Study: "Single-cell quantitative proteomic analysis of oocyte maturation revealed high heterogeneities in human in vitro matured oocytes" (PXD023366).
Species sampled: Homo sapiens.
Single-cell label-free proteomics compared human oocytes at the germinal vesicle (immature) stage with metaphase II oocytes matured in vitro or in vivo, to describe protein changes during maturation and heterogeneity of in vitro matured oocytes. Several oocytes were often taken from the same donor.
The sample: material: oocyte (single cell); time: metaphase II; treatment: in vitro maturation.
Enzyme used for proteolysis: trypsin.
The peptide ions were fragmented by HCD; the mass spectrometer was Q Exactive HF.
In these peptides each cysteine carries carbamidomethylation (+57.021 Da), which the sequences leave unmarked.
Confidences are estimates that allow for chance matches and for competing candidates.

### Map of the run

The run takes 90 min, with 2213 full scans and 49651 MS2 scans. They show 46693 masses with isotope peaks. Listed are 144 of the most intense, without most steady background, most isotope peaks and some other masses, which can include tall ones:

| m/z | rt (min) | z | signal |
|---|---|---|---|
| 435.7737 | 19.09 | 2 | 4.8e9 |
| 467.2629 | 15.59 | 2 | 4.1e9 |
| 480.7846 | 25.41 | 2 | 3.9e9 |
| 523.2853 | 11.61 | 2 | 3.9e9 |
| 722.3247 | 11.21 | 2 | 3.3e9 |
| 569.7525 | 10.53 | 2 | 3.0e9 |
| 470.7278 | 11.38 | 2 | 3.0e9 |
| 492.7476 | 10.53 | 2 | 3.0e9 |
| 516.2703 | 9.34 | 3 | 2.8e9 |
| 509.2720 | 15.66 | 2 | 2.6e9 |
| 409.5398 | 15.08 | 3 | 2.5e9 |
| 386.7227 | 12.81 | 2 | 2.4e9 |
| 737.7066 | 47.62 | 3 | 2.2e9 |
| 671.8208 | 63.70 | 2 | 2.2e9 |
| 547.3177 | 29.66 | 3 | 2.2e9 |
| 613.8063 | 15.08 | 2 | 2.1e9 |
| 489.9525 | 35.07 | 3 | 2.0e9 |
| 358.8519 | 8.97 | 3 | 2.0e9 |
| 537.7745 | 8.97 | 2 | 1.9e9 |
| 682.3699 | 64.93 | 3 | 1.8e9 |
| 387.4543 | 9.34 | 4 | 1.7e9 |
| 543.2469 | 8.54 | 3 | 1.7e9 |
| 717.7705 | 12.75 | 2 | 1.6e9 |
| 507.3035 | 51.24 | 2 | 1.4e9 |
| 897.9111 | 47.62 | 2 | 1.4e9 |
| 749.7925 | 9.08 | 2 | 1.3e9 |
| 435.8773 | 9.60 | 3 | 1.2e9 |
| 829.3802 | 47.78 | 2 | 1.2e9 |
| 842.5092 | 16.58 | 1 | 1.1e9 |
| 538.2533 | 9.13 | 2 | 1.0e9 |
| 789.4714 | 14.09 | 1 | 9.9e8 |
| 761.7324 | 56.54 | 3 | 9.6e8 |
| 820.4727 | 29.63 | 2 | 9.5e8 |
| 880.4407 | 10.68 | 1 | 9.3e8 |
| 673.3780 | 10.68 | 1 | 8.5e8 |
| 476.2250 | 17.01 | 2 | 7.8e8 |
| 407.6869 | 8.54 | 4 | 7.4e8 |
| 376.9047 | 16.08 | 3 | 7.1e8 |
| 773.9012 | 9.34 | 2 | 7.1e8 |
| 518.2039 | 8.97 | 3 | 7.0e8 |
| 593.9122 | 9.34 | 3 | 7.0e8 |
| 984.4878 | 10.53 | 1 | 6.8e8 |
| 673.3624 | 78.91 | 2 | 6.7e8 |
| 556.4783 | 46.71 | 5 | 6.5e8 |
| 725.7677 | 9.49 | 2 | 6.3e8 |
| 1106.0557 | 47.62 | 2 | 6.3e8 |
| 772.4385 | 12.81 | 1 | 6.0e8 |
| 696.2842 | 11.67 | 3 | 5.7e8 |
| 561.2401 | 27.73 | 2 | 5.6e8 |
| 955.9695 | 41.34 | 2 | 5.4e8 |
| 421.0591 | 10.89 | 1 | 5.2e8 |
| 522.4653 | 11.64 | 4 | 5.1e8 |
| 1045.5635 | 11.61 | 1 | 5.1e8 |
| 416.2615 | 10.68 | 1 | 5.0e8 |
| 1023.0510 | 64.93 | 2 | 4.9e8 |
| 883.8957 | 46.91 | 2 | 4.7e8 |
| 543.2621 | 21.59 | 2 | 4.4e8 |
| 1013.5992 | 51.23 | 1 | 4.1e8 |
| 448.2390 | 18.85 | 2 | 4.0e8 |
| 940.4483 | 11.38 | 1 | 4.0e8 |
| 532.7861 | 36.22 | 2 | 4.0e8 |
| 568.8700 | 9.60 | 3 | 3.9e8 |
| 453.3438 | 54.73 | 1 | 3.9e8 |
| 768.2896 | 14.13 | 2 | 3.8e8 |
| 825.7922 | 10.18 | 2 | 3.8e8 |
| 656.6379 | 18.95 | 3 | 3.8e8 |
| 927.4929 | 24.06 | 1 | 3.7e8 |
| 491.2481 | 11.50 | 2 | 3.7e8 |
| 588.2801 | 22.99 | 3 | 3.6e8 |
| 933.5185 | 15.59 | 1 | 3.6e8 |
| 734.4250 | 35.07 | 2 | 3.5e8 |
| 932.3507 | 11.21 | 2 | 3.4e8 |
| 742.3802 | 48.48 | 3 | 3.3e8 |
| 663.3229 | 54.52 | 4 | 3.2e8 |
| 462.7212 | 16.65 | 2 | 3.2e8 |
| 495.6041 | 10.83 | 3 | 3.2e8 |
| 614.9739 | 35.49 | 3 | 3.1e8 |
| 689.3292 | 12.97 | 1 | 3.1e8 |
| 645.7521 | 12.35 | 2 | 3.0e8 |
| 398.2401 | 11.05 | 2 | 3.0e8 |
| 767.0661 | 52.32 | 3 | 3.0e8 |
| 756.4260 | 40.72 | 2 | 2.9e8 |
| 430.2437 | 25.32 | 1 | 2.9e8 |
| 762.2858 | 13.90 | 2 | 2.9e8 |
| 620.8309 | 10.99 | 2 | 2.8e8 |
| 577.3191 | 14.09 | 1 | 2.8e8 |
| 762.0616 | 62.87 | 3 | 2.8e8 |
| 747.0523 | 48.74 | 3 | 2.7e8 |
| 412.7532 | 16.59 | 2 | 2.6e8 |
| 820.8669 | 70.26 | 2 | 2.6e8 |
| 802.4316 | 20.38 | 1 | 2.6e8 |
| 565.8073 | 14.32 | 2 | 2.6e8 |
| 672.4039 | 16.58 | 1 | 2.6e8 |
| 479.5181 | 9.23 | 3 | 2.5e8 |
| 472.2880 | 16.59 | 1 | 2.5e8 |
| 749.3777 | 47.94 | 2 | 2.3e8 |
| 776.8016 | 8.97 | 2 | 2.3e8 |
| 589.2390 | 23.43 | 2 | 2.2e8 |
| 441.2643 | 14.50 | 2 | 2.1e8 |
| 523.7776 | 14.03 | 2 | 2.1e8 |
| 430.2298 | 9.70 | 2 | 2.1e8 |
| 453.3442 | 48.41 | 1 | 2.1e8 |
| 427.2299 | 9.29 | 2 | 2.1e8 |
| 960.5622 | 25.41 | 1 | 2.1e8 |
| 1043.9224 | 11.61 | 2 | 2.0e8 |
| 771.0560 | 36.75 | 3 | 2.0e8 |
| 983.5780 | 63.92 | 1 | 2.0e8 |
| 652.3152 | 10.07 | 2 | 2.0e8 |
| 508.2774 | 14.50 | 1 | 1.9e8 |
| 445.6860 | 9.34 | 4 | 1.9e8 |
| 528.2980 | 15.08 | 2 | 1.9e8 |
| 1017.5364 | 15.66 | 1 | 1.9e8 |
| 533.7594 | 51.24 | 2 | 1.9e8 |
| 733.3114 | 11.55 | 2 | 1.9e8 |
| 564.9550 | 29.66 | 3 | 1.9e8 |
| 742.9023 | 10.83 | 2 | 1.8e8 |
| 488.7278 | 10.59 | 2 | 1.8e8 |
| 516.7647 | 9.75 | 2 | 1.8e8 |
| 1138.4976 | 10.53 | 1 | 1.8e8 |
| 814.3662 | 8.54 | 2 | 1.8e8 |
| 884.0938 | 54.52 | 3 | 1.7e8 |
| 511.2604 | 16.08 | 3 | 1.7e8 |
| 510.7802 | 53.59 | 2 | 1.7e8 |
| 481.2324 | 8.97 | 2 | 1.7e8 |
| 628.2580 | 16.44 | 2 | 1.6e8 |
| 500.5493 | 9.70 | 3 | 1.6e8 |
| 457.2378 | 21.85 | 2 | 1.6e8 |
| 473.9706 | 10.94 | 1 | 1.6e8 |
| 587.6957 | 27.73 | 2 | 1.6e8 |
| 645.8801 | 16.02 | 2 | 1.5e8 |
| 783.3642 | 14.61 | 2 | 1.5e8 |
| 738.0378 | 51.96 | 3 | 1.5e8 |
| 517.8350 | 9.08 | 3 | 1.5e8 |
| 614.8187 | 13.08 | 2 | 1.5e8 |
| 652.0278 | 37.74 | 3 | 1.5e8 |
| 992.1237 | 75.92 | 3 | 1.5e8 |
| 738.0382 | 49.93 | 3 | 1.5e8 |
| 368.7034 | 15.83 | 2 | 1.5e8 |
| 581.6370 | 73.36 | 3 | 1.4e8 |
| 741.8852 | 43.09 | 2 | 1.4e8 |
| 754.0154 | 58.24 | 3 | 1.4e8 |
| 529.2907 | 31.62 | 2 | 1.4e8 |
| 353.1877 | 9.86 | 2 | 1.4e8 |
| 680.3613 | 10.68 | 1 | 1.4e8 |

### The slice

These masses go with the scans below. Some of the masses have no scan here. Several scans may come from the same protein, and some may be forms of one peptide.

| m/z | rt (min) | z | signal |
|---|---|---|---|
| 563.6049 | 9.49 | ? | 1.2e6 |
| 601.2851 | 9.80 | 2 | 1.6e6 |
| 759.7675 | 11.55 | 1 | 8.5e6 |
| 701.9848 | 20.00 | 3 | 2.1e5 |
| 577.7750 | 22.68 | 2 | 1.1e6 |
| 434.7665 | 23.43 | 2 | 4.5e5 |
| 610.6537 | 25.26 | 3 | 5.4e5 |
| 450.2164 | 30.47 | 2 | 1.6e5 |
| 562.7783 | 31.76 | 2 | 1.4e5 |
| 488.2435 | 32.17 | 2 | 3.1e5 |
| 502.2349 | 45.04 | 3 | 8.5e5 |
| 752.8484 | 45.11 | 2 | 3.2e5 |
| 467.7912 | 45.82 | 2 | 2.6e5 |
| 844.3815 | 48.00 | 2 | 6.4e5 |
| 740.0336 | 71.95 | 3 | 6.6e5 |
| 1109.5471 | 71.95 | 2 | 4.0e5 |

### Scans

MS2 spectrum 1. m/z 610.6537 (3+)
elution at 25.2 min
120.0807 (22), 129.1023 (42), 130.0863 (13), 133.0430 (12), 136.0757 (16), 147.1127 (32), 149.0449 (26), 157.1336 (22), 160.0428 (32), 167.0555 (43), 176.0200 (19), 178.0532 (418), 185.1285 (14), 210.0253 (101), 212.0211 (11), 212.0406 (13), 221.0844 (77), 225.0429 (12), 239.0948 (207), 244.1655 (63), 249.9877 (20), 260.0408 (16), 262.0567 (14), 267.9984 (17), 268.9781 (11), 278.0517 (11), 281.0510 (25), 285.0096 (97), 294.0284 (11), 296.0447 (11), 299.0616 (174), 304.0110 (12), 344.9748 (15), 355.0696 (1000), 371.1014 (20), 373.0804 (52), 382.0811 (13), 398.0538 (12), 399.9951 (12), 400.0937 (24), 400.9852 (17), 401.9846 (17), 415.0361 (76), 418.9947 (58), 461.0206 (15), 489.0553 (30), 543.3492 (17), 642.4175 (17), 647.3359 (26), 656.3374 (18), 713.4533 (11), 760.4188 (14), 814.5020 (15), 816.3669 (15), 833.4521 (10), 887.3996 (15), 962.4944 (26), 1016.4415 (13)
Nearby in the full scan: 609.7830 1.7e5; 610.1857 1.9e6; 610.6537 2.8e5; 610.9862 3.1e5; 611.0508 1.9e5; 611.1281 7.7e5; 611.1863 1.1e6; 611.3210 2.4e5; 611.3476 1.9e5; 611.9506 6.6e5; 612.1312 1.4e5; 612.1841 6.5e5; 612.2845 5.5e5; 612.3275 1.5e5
Peak labels: 147.11 (y1+ +K) | 244.17 (y2+ +P) | 543.35 (y5+ +SVI) | 642.42 (y6+ +V) | 713.45 (y7+ +A) | 814.50 (y8+ +T) | 656.34 (b5+) | 816.37 (b6+ +C) | 887.40 (b7+ +A) | 1016.44 (b8+ +E) | 129.10 (y1-H2O+) | 130.09 (y1-NH3+) | 133.04 (immonium C(cam))
Peptide: IRQEECAETAVSVIPK, probability 0.90
Protein: Disks large-associated protein 5 (DLGAP5, Q15398)

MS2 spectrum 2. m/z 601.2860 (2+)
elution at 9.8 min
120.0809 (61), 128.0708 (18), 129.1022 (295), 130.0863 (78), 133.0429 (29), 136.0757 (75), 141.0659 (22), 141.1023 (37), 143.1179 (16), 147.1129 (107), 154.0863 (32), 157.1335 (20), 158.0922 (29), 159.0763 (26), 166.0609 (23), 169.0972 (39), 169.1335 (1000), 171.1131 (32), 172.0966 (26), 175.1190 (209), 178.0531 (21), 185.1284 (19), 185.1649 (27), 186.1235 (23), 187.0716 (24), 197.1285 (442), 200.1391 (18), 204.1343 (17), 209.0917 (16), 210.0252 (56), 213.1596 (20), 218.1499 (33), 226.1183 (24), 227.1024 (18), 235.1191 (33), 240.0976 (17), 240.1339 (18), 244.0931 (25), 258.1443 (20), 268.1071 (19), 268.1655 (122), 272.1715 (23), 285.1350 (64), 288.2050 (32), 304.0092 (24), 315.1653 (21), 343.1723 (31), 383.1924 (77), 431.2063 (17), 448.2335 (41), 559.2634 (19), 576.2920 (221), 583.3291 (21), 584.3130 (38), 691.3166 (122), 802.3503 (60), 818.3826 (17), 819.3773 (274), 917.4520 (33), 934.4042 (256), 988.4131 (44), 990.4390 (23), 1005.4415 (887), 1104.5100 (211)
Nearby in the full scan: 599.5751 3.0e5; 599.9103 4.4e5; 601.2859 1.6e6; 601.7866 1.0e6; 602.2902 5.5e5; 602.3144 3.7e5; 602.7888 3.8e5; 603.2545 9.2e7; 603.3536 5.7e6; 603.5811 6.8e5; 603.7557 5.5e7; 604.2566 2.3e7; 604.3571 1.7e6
Peak labels: 175.12 (y1+ +R) | 288.21 (y2+ +I) | 448.23 (y3+ +C) | 576.29 (y4+ +Q) | 691.32 (y5+ +D) | 819.38 (y6+ +Q) | 934.40 (y7+ +D) | 1005.44 (y8+ +A) | 1104.51 (y9+ +V) | 197.13 (b2+ +PV) | 268.17 (b3+ +A) | 383.19 (b4+ +D) | 158.09 (y1-NH3+) | 431.21 (y3-NH3+) | 559.26 (y4-NH3+) | 802.35 (y6-NH3+) | 988.41 (y8-NH3+) | 169.13 (a2+) | 143.12 (int(VA-CO)) | 159.08 (int(AD-CO)) | 171.11 (int(VA)) | 187.07 (int(AD)) | 244.09 (int(DQ)) | 133.04 (immonium C(cam))
Peptide: PVADQDQCIR, probability 0.99
Protein: Haptoglobin (HP, P00738)

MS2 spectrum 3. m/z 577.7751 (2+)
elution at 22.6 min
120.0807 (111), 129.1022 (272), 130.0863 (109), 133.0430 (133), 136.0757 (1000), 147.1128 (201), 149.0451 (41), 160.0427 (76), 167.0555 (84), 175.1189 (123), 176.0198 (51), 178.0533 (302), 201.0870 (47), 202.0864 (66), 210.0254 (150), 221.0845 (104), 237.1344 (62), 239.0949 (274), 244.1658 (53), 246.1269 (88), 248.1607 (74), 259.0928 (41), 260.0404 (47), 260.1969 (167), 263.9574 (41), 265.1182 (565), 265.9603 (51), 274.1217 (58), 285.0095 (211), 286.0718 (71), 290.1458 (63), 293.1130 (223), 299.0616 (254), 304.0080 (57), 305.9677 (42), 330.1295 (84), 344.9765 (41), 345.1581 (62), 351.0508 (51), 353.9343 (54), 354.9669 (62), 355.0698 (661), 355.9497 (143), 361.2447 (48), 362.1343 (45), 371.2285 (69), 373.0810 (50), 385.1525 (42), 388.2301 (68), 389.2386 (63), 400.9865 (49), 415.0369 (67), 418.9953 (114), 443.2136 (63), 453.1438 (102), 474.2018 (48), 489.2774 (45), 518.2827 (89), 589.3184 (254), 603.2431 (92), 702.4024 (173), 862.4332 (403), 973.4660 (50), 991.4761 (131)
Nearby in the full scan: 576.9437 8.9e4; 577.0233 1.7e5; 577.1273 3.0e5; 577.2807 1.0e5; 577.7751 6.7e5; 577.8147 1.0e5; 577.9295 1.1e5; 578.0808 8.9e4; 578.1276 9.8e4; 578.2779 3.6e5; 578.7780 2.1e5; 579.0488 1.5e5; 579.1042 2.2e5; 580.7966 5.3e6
Peak labels: 147.11 (y1+ +K) | 260.20 (y2+ +I) | 389.24 (y3+ +E) | 518.28 (y4+ +E) | 589.32 (y5+ +A) | 702.40 (y6+ +L) | 862.43 (y7+ +C) | 991.48 (y8+ +E) | 293.11 (b2+ +YE) | 453.14 (b3+ +C) | 129.10 (y1-H2O+) | 130.09 (y1-NH3+) | 371.23 (y3-H2O+) | 973.47 (y8-H2O+) | 265.12 (a2+) | 201.09 (int(AE)) | 246.13 (int(CL-CO)) | 259.09 (int(EE)) | 274.12 (int(CL)) | 330.13 (int(AEE)) | 345.16 (int(CLA)) | 443.21 (int(LAEE)) | 474.20 (int(ECLA)) | 133.04 (immonium C(cam)) | 136.08 (immonium Y)
Peptide: YECLAEEIK, probability 0.99
Protein: DnaJ homolog subfamily C member 13 (DNAJC13, O75165)

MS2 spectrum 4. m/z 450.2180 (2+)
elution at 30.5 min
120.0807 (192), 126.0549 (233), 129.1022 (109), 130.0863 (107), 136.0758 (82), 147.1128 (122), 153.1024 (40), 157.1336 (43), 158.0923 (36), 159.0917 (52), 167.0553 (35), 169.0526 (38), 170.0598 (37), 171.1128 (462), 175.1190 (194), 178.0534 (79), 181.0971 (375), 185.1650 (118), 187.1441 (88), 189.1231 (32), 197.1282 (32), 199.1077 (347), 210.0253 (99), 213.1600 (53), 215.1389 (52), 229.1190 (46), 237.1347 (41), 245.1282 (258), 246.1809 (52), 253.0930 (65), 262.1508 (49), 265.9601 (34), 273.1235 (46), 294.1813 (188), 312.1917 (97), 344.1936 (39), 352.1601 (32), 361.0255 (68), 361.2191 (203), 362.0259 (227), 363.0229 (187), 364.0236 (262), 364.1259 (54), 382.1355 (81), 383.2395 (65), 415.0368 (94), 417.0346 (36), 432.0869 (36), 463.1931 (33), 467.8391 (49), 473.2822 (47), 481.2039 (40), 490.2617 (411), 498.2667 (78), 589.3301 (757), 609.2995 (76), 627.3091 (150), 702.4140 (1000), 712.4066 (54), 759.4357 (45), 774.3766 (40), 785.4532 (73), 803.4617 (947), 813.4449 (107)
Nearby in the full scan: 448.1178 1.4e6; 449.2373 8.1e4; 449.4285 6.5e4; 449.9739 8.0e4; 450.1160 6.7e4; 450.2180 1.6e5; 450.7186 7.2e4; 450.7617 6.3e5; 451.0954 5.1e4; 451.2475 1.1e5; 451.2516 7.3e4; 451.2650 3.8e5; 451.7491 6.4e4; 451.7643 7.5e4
Peak labels: nothing assigned
Peptide: unidentified

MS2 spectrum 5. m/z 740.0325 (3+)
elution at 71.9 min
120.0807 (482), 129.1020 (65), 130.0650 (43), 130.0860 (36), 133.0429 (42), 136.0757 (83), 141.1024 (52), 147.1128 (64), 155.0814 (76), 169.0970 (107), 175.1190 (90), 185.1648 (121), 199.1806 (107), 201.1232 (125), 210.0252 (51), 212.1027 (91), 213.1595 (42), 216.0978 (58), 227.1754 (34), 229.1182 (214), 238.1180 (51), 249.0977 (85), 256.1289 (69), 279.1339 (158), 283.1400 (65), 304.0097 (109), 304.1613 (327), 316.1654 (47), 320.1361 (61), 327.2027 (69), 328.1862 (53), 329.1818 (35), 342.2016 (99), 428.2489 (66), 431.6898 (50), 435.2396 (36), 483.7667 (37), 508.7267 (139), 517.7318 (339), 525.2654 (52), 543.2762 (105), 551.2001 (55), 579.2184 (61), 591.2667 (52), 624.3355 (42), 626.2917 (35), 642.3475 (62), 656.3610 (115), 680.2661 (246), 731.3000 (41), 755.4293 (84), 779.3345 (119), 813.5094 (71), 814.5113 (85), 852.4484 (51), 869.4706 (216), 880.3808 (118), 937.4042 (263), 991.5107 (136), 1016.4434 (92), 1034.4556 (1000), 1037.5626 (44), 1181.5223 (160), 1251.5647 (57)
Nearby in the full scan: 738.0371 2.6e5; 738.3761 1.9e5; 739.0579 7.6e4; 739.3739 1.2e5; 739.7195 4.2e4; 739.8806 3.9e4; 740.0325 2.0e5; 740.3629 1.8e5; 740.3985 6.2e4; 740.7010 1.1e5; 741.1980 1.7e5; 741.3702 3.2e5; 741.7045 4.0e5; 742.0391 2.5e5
Peak labels: 175.12 (y1+ +R) | 304.16 (y2+ +E) | 579.22 (y4+ +CD) | 680.27 (y5+ +T) | 779.33 (y6+ +V) | 880.38 (y7+ +T) | 937.40 (y8+ +G) | 1034.46 (y9+ +P) | 517.73 (y9++) | 1181.52 (y10+ +F) | 591.27 (y10++) | 229.12 (b2+ +ID) | 328.19 (b3+ +V) | 543.28 (b5+ +SQ) | 656.36 (b6+ +L) | 755.43 (b7+ +V) | 869.47 (b8+ +N) | 1037.56 (b10+ +PA) | 431.69 (y7-H2O++) | 1016.44 (y9-H2O+) | 508.73 (y9-H2O++) | 525.27 (b5-H2O+) | 852.45 (b8-NH3+) | 201.12 (a2+) | 141.10 (int(PA-CO)) | 155.08 (int(PG)) | 169.10 (int(PA)) | 185.16 (int(LV-CO)) | 212.10 (int(NP)) | 213.16 (int(LV)) | 216.10 (int(SQ)) | 238.12 (int(PGT-H2O)) | 256.13 (int(PGT)) | 283.14 (int(NPA)) | 316.17 (int(PAF)) | 327.20 (int(LVN)) | 329.18 (int(SQL)) | 428.25 (int(VSQL)) | 120.08 (immonium F) | 133.04 (immonium C(cam))
Peptide: IDVSQLVNPAFPGTVTCDER, probability 0.99
Protein: Zona pellucida sperm-binding protein 2 (ZP2, Q05996)

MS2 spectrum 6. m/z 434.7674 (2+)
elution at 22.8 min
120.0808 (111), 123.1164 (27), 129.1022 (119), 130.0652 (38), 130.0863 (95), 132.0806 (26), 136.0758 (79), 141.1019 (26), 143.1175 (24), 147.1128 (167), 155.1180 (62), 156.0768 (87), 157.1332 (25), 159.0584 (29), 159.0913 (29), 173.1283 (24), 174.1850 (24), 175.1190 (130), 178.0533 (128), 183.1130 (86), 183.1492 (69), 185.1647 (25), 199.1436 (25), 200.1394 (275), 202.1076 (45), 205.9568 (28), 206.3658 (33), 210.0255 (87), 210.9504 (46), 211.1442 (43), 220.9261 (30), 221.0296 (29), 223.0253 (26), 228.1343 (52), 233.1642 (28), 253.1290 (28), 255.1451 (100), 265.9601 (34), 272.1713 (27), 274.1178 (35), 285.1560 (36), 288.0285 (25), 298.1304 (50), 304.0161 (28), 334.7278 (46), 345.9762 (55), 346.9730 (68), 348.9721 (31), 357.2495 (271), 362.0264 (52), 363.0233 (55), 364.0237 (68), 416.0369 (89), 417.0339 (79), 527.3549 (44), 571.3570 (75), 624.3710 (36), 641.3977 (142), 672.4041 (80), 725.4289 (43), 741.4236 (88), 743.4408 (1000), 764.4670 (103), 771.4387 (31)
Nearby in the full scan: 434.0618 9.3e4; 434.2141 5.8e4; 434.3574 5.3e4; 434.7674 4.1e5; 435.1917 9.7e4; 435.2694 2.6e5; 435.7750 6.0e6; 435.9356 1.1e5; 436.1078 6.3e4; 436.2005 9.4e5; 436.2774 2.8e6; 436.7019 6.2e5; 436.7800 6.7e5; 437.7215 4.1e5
Peak labels: 147.11 (y1+ +K) | 357.25 (y3+ +PI) | 527.35 (y5+ +GL) | 641.40 (y6+ +N) | 228.13 (b2+ +NL) | 129.10 (y1-H2O+) | 130.09 (y1-NH3+) | 624.37 (y6-NH3+) | 200.14 (a2+) | 285.16 (int(LNG))
Peptide: NLNGLPIK, probability 0.95
Protein: Disks large-associated protein 5 (DLGAP5, Q15398)

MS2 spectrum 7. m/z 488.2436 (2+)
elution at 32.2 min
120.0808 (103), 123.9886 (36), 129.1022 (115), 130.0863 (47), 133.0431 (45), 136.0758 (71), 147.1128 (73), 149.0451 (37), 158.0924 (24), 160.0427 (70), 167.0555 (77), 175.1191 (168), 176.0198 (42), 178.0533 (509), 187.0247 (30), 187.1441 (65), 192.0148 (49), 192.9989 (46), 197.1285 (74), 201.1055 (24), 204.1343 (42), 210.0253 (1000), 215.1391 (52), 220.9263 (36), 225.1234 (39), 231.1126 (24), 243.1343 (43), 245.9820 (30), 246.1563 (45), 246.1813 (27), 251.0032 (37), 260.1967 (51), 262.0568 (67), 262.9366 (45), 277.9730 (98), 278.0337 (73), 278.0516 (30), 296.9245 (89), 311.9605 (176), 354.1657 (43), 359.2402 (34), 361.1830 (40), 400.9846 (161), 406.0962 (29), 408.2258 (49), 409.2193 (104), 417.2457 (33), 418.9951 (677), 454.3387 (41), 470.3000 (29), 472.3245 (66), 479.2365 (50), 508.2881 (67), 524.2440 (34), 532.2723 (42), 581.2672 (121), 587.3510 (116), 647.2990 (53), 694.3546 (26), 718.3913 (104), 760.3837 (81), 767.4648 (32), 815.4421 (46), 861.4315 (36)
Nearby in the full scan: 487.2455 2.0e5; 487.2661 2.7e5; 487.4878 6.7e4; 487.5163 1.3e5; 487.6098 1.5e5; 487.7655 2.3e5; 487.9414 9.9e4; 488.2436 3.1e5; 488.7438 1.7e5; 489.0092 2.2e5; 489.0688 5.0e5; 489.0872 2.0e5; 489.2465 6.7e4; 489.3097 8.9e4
Peak labels: 175.12 (y1+ +R) | 246.16 (y2+ +A) | 359.24 (y3+ +L) | 472.32 (y4+ +L) | 587.35 (y5+ +D) | 718.39 (y6+ +M) | 815.44 (y7+ +P) | 408.23 (y7++) | 158.09 (y1-NH3+) | 133.04 (a1+) | 479.24 (prec-H2O++)
Peptide: CPMDLLAR, probability 0.90
Protein: Zona pellucida sperm-binding protein 4 (ZP4, Q12836)
Likely interfering peptide: KLVIPSELGYGER, 3+, precursor 487.61. Ions: 361.18 (y3+) | 454.34 (b4+) | 524.24 (y4+) | 581.27 (y5+) | 694.35 (y6+) | 767.46 (b7+)

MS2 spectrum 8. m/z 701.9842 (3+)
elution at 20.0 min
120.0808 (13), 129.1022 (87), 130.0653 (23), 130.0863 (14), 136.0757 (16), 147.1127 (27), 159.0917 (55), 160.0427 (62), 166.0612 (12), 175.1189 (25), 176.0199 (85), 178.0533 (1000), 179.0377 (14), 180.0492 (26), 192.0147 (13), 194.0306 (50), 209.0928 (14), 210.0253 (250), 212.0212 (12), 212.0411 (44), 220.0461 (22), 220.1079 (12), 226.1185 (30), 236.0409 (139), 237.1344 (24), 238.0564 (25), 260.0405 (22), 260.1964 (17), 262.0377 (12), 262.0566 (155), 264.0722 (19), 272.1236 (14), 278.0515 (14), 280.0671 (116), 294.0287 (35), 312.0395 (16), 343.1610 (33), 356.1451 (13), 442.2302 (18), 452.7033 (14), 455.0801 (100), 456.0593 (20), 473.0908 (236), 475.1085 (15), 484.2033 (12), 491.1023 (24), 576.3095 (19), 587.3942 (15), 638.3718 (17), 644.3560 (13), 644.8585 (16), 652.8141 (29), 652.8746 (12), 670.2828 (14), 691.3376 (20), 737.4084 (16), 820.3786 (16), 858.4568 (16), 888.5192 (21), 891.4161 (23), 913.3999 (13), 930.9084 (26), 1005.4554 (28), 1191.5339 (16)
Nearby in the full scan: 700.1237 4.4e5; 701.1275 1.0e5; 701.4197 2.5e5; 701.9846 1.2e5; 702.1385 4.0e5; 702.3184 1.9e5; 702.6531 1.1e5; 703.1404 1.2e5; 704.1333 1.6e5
Peak labels: 175.12 (y1+ +R) | 576.31 (y5+) | 691.34 (y6+ +D) | 820.38 (y7+ +E) | 891.42 (y8+ +A) | 1005.46 (y9+ +N) | 1191.53 (y10+ +W) | 930.91 (y15++) | 913.40 (b7+) | 226.12 (b2-H2O+) | 159.09 (immonium W)
Peptide: DKPEEQWWNAEDSEGKR, probability 0.90
Protein: Adapter molecule crk (CRK, P46108)

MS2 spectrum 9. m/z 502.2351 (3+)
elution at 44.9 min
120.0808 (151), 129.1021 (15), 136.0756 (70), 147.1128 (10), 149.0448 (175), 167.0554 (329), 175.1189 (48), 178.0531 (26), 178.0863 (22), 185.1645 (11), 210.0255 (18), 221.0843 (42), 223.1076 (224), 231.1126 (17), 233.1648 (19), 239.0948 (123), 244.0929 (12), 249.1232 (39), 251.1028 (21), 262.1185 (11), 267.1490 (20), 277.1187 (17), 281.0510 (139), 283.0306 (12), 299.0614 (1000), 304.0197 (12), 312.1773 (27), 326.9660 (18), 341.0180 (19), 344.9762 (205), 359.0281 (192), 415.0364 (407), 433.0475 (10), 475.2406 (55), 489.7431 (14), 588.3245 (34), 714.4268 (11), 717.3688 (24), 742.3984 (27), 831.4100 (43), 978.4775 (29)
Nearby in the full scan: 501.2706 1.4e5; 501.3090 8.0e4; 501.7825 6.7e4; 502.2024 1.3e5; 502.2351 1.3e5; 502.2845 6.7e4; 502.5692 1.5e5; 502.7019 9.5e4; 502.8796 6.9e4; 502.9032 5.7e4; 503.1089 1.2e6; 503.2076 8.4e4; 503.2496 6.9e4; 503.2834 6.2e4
Peak labels: 175.12 (y1+ +R) | 312.18 (y2+ +H) | 475.24 (y3+ +Y) | 588.32 (y4+ +L) | 717.37 (y5+ +E) | 831.41 (y6+ +N) | 978.48 (y7+ +F) | 489.74 (y7++) | 251.10 (b2+ +SY) | 223.11 (a2+) | 120.08 (immonium F) | 136.08 (immonium Y)
Peptide: SYEFFNELYHR, probability 0.99
Protein: DnaJ homolog subfamily C member 13 (DNAJC13, O75165)

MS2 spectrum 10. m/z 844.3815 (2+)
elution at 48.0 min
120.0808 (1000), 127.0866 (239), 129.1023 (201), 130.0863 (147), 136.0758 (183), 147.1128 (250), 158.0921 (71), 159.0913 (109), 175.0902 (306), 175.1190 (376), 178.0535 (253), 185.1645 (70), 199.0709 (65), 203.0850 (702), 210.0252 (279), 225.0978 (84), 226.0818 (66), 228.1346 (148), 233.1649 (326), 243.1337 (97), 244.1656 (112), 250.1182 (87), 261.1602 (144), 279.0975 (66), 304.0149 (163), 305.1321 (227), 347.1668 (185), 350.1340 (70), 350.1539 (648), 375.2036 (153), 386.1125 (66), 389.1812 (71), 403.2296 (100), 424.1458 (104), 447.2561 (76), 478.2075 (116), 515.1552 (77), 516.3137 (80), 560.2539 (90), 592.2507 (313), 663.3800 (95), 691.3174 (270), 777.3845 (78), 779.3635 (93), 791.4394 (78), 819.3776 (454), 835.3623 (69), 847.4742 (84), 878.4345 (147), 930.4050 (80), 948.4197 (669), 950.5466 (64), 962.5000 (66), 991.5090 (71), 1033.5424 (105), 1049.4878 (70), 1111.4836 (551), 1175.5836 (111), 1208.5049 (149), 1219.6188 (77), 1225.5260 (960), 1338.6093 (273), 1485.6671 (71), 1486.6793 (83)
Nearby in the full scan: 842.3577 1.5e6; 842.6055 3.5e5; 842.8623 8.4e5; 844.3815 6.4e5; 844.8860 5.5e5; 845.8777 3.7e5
Peak labels: 175.12 (y1+ +R) | 347.17 (y3+ +GD) | 478.21 (y4+ +M) | 592.25 (y5+ +N) | 691.32 (y6+ +V) | 819.38 (y7+ +Q) | 948.42 (y8+ +E) | 1111.48 (y9+ +Y) | 1225.53 (y10+ +N) | 1338.61 (y11+ +I) | 1485.67 (y12+ +F) | 203.09 (b2+ +AM) | 350.15 (b3+ +F) | 158.09 (y1-NH3+) | 930.41 (y8-H2O+) | 1208.50 (y10-NH3+) | 560.25 (b5-NH3+) | 175.09 (a2+) | 228.13 (int(IN)) | 233.16 (int(FI-CO)) | 261.16 (int(FI)) | 375.20 (int(FIN)) | 120.08 (immonium F) | 136.08 (immonium Y) | 1486.68 (y12+ isotope)
Peptide: AMFINYEQVNMGDR, probability 0.99
Protein: Leucine carboxyl methyltransferase 1 (LCMT1, Q9UIC8)

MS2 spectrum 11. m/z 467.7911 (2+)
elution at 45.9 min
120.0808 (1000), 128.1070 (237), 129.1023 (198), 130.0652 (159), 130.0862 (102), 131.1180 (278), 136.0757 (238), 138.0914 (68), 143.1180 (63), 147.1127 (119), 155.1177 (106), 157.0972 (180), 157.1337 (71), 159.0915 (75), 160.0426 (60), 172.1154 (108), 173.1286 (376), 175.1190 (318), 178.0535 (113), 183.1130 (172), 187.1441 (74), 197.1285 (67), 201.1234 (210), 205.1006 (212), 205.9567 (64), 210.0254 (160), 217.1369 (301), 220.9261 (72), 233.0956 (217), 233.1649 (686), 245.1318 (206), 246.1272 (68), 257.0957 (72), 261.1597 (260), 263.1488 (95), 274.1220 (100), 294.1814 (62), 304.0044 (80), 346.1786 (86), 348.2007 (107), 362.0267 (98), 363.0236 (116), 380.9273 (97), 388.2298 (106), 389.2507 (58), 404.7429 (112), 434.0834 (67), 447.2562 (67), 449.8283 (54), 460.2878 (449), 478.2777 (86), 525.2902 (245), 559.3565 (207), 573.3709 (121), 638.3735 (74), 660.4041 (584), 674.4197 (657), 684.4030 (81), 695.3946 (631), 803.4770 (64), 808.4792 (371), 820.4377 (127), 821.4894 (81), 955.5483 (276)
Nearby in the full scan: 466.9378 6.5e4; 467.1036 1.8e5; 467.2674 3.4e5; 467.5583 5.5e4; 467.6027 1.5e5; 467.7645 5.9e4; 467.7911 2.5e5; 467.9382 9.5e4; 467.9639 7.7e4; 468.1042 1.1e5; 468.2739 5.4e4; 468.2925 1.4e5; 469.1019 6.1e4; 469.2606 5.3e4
Peak labels: 175.12 (y1+ +R) | 460.29 (y4+ +TAL) | 573.37 (y5+ +L) | 674.42 (y6+ +T) | 821.49 (y7+ +F) | 261.16 (b2+ +LF) | 803.48 (y7-H2O+) | 233.16 (a2+) | 120.08 (immonium F)
Peptide: LFTLTALR, probability 0.99
Protein: Glutamine--tRNA ligase (QARS1, P47897)
Likely interfering peptide: LCTVATLR, 2+, precursor 467.26. Ions: 274.12 (b2+) | 389.25 (y3+) | 559.36 (y5+) | 660.40 (y6+) | 820.44 (y7+)

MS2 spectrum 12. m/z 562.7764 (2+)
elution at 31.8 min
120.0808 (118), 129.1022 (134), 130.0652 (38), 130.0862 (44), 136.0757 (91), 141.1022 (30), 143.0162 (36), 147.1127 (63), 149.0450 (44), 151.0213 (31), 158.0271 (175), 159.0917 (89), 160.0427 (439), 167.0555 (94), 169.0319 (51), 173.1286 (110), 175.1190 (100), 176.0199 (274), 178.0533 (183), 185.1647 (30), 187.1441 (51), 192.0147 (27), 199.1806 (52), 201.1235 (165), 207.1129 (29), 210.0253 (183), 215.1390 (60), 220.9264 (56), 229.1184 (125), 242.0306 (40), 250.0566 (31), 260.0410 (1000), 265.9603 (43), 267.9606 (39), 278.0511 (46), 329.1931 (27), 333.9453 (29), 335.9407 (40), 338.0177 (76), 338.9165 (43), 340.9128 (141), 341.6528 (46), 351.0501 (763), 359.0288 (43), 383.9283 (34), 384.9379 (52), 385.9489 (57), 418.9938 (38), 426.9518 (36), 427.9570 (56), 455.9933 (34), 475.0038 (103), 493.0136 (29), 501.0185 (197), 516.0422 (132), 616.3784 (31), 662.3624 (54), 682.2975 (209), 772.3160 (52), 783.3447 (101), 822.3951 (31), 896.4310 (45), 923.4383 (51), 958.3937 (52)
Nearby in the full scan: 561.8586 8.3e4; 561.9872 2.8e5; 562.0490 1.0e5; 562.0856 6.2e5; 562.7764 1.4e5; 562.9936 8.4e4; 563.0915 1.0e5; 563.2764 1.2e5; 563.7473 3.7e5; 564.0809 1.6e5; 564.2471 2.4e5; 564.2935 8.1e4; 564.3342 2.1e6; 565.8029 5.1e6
Peak labels: 175.12 (y1+ +R) | 682.30 (y5+) | 341.65 (y5++) | 783.34 (y6+ +T) | 896.43 (y7+ +L) | 229.12 (b2+ +DL) | 201.12 (a2+) | 136.08 (immonium Y)
Peptide: DLLTPCYSR, probability 0.90
Protein: Beta-hexosaminidase subunit beta (HEXB, P07686)

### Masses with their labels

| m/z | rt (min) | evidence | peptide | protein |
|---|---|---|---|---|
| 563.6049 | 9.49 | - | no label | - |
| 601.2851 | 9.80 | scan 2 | PVADQDQCIR | HP |
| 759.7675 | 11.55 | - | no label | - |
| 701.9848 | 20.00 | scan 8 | DKPEEQWWNAEDSEGKR | CRK |
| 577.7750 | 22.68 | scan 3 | YECLAEEIK | DNAJC13 |
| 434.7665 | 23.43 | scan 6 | NLNGLPIK | DLGAP5 |
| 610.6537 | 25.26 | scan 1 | IRQEECAETAVSVIPK | DLGAP5 |
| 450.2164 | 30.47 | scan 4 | no label | - |
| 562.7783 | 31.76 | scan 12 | DLLTPCYSR | HEXB |
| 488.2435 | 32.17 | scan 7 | CPMDLLAR | ZP4 |
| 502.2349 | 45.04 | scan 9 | SYEFFNELYHR | DNAJC13 |
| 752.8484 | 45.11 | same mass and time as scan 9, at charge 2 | SYEFFNELYHR | DNAJC13 |
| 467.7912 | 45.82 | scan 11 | LFTLTALR | QARS1 |
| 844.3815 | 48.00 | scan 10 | AMFINYEQVNMGDR | LCMT1 |
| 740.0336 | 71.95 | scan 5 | IDVSQLVNPAFPGTVTCDER | ZP2 |
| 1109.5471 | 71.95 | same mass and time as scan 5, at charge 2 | IDVSQLVNPAFPGTVTCDER | ZP2 |

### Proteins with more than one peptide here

- Scans 1 and 6: 2 peptides of Disks large-associated protein 5 (DLGAP5, Q15398). These scans cover residues 404-411 and 587-602 of its 846 residues.
- Scans 3 and 9: 2 peptides of DnaJ homolog subfamily C member 13 (DNAJC13, O75165). These scans cover residues 818-826 and 850-860 of its 2243 residues.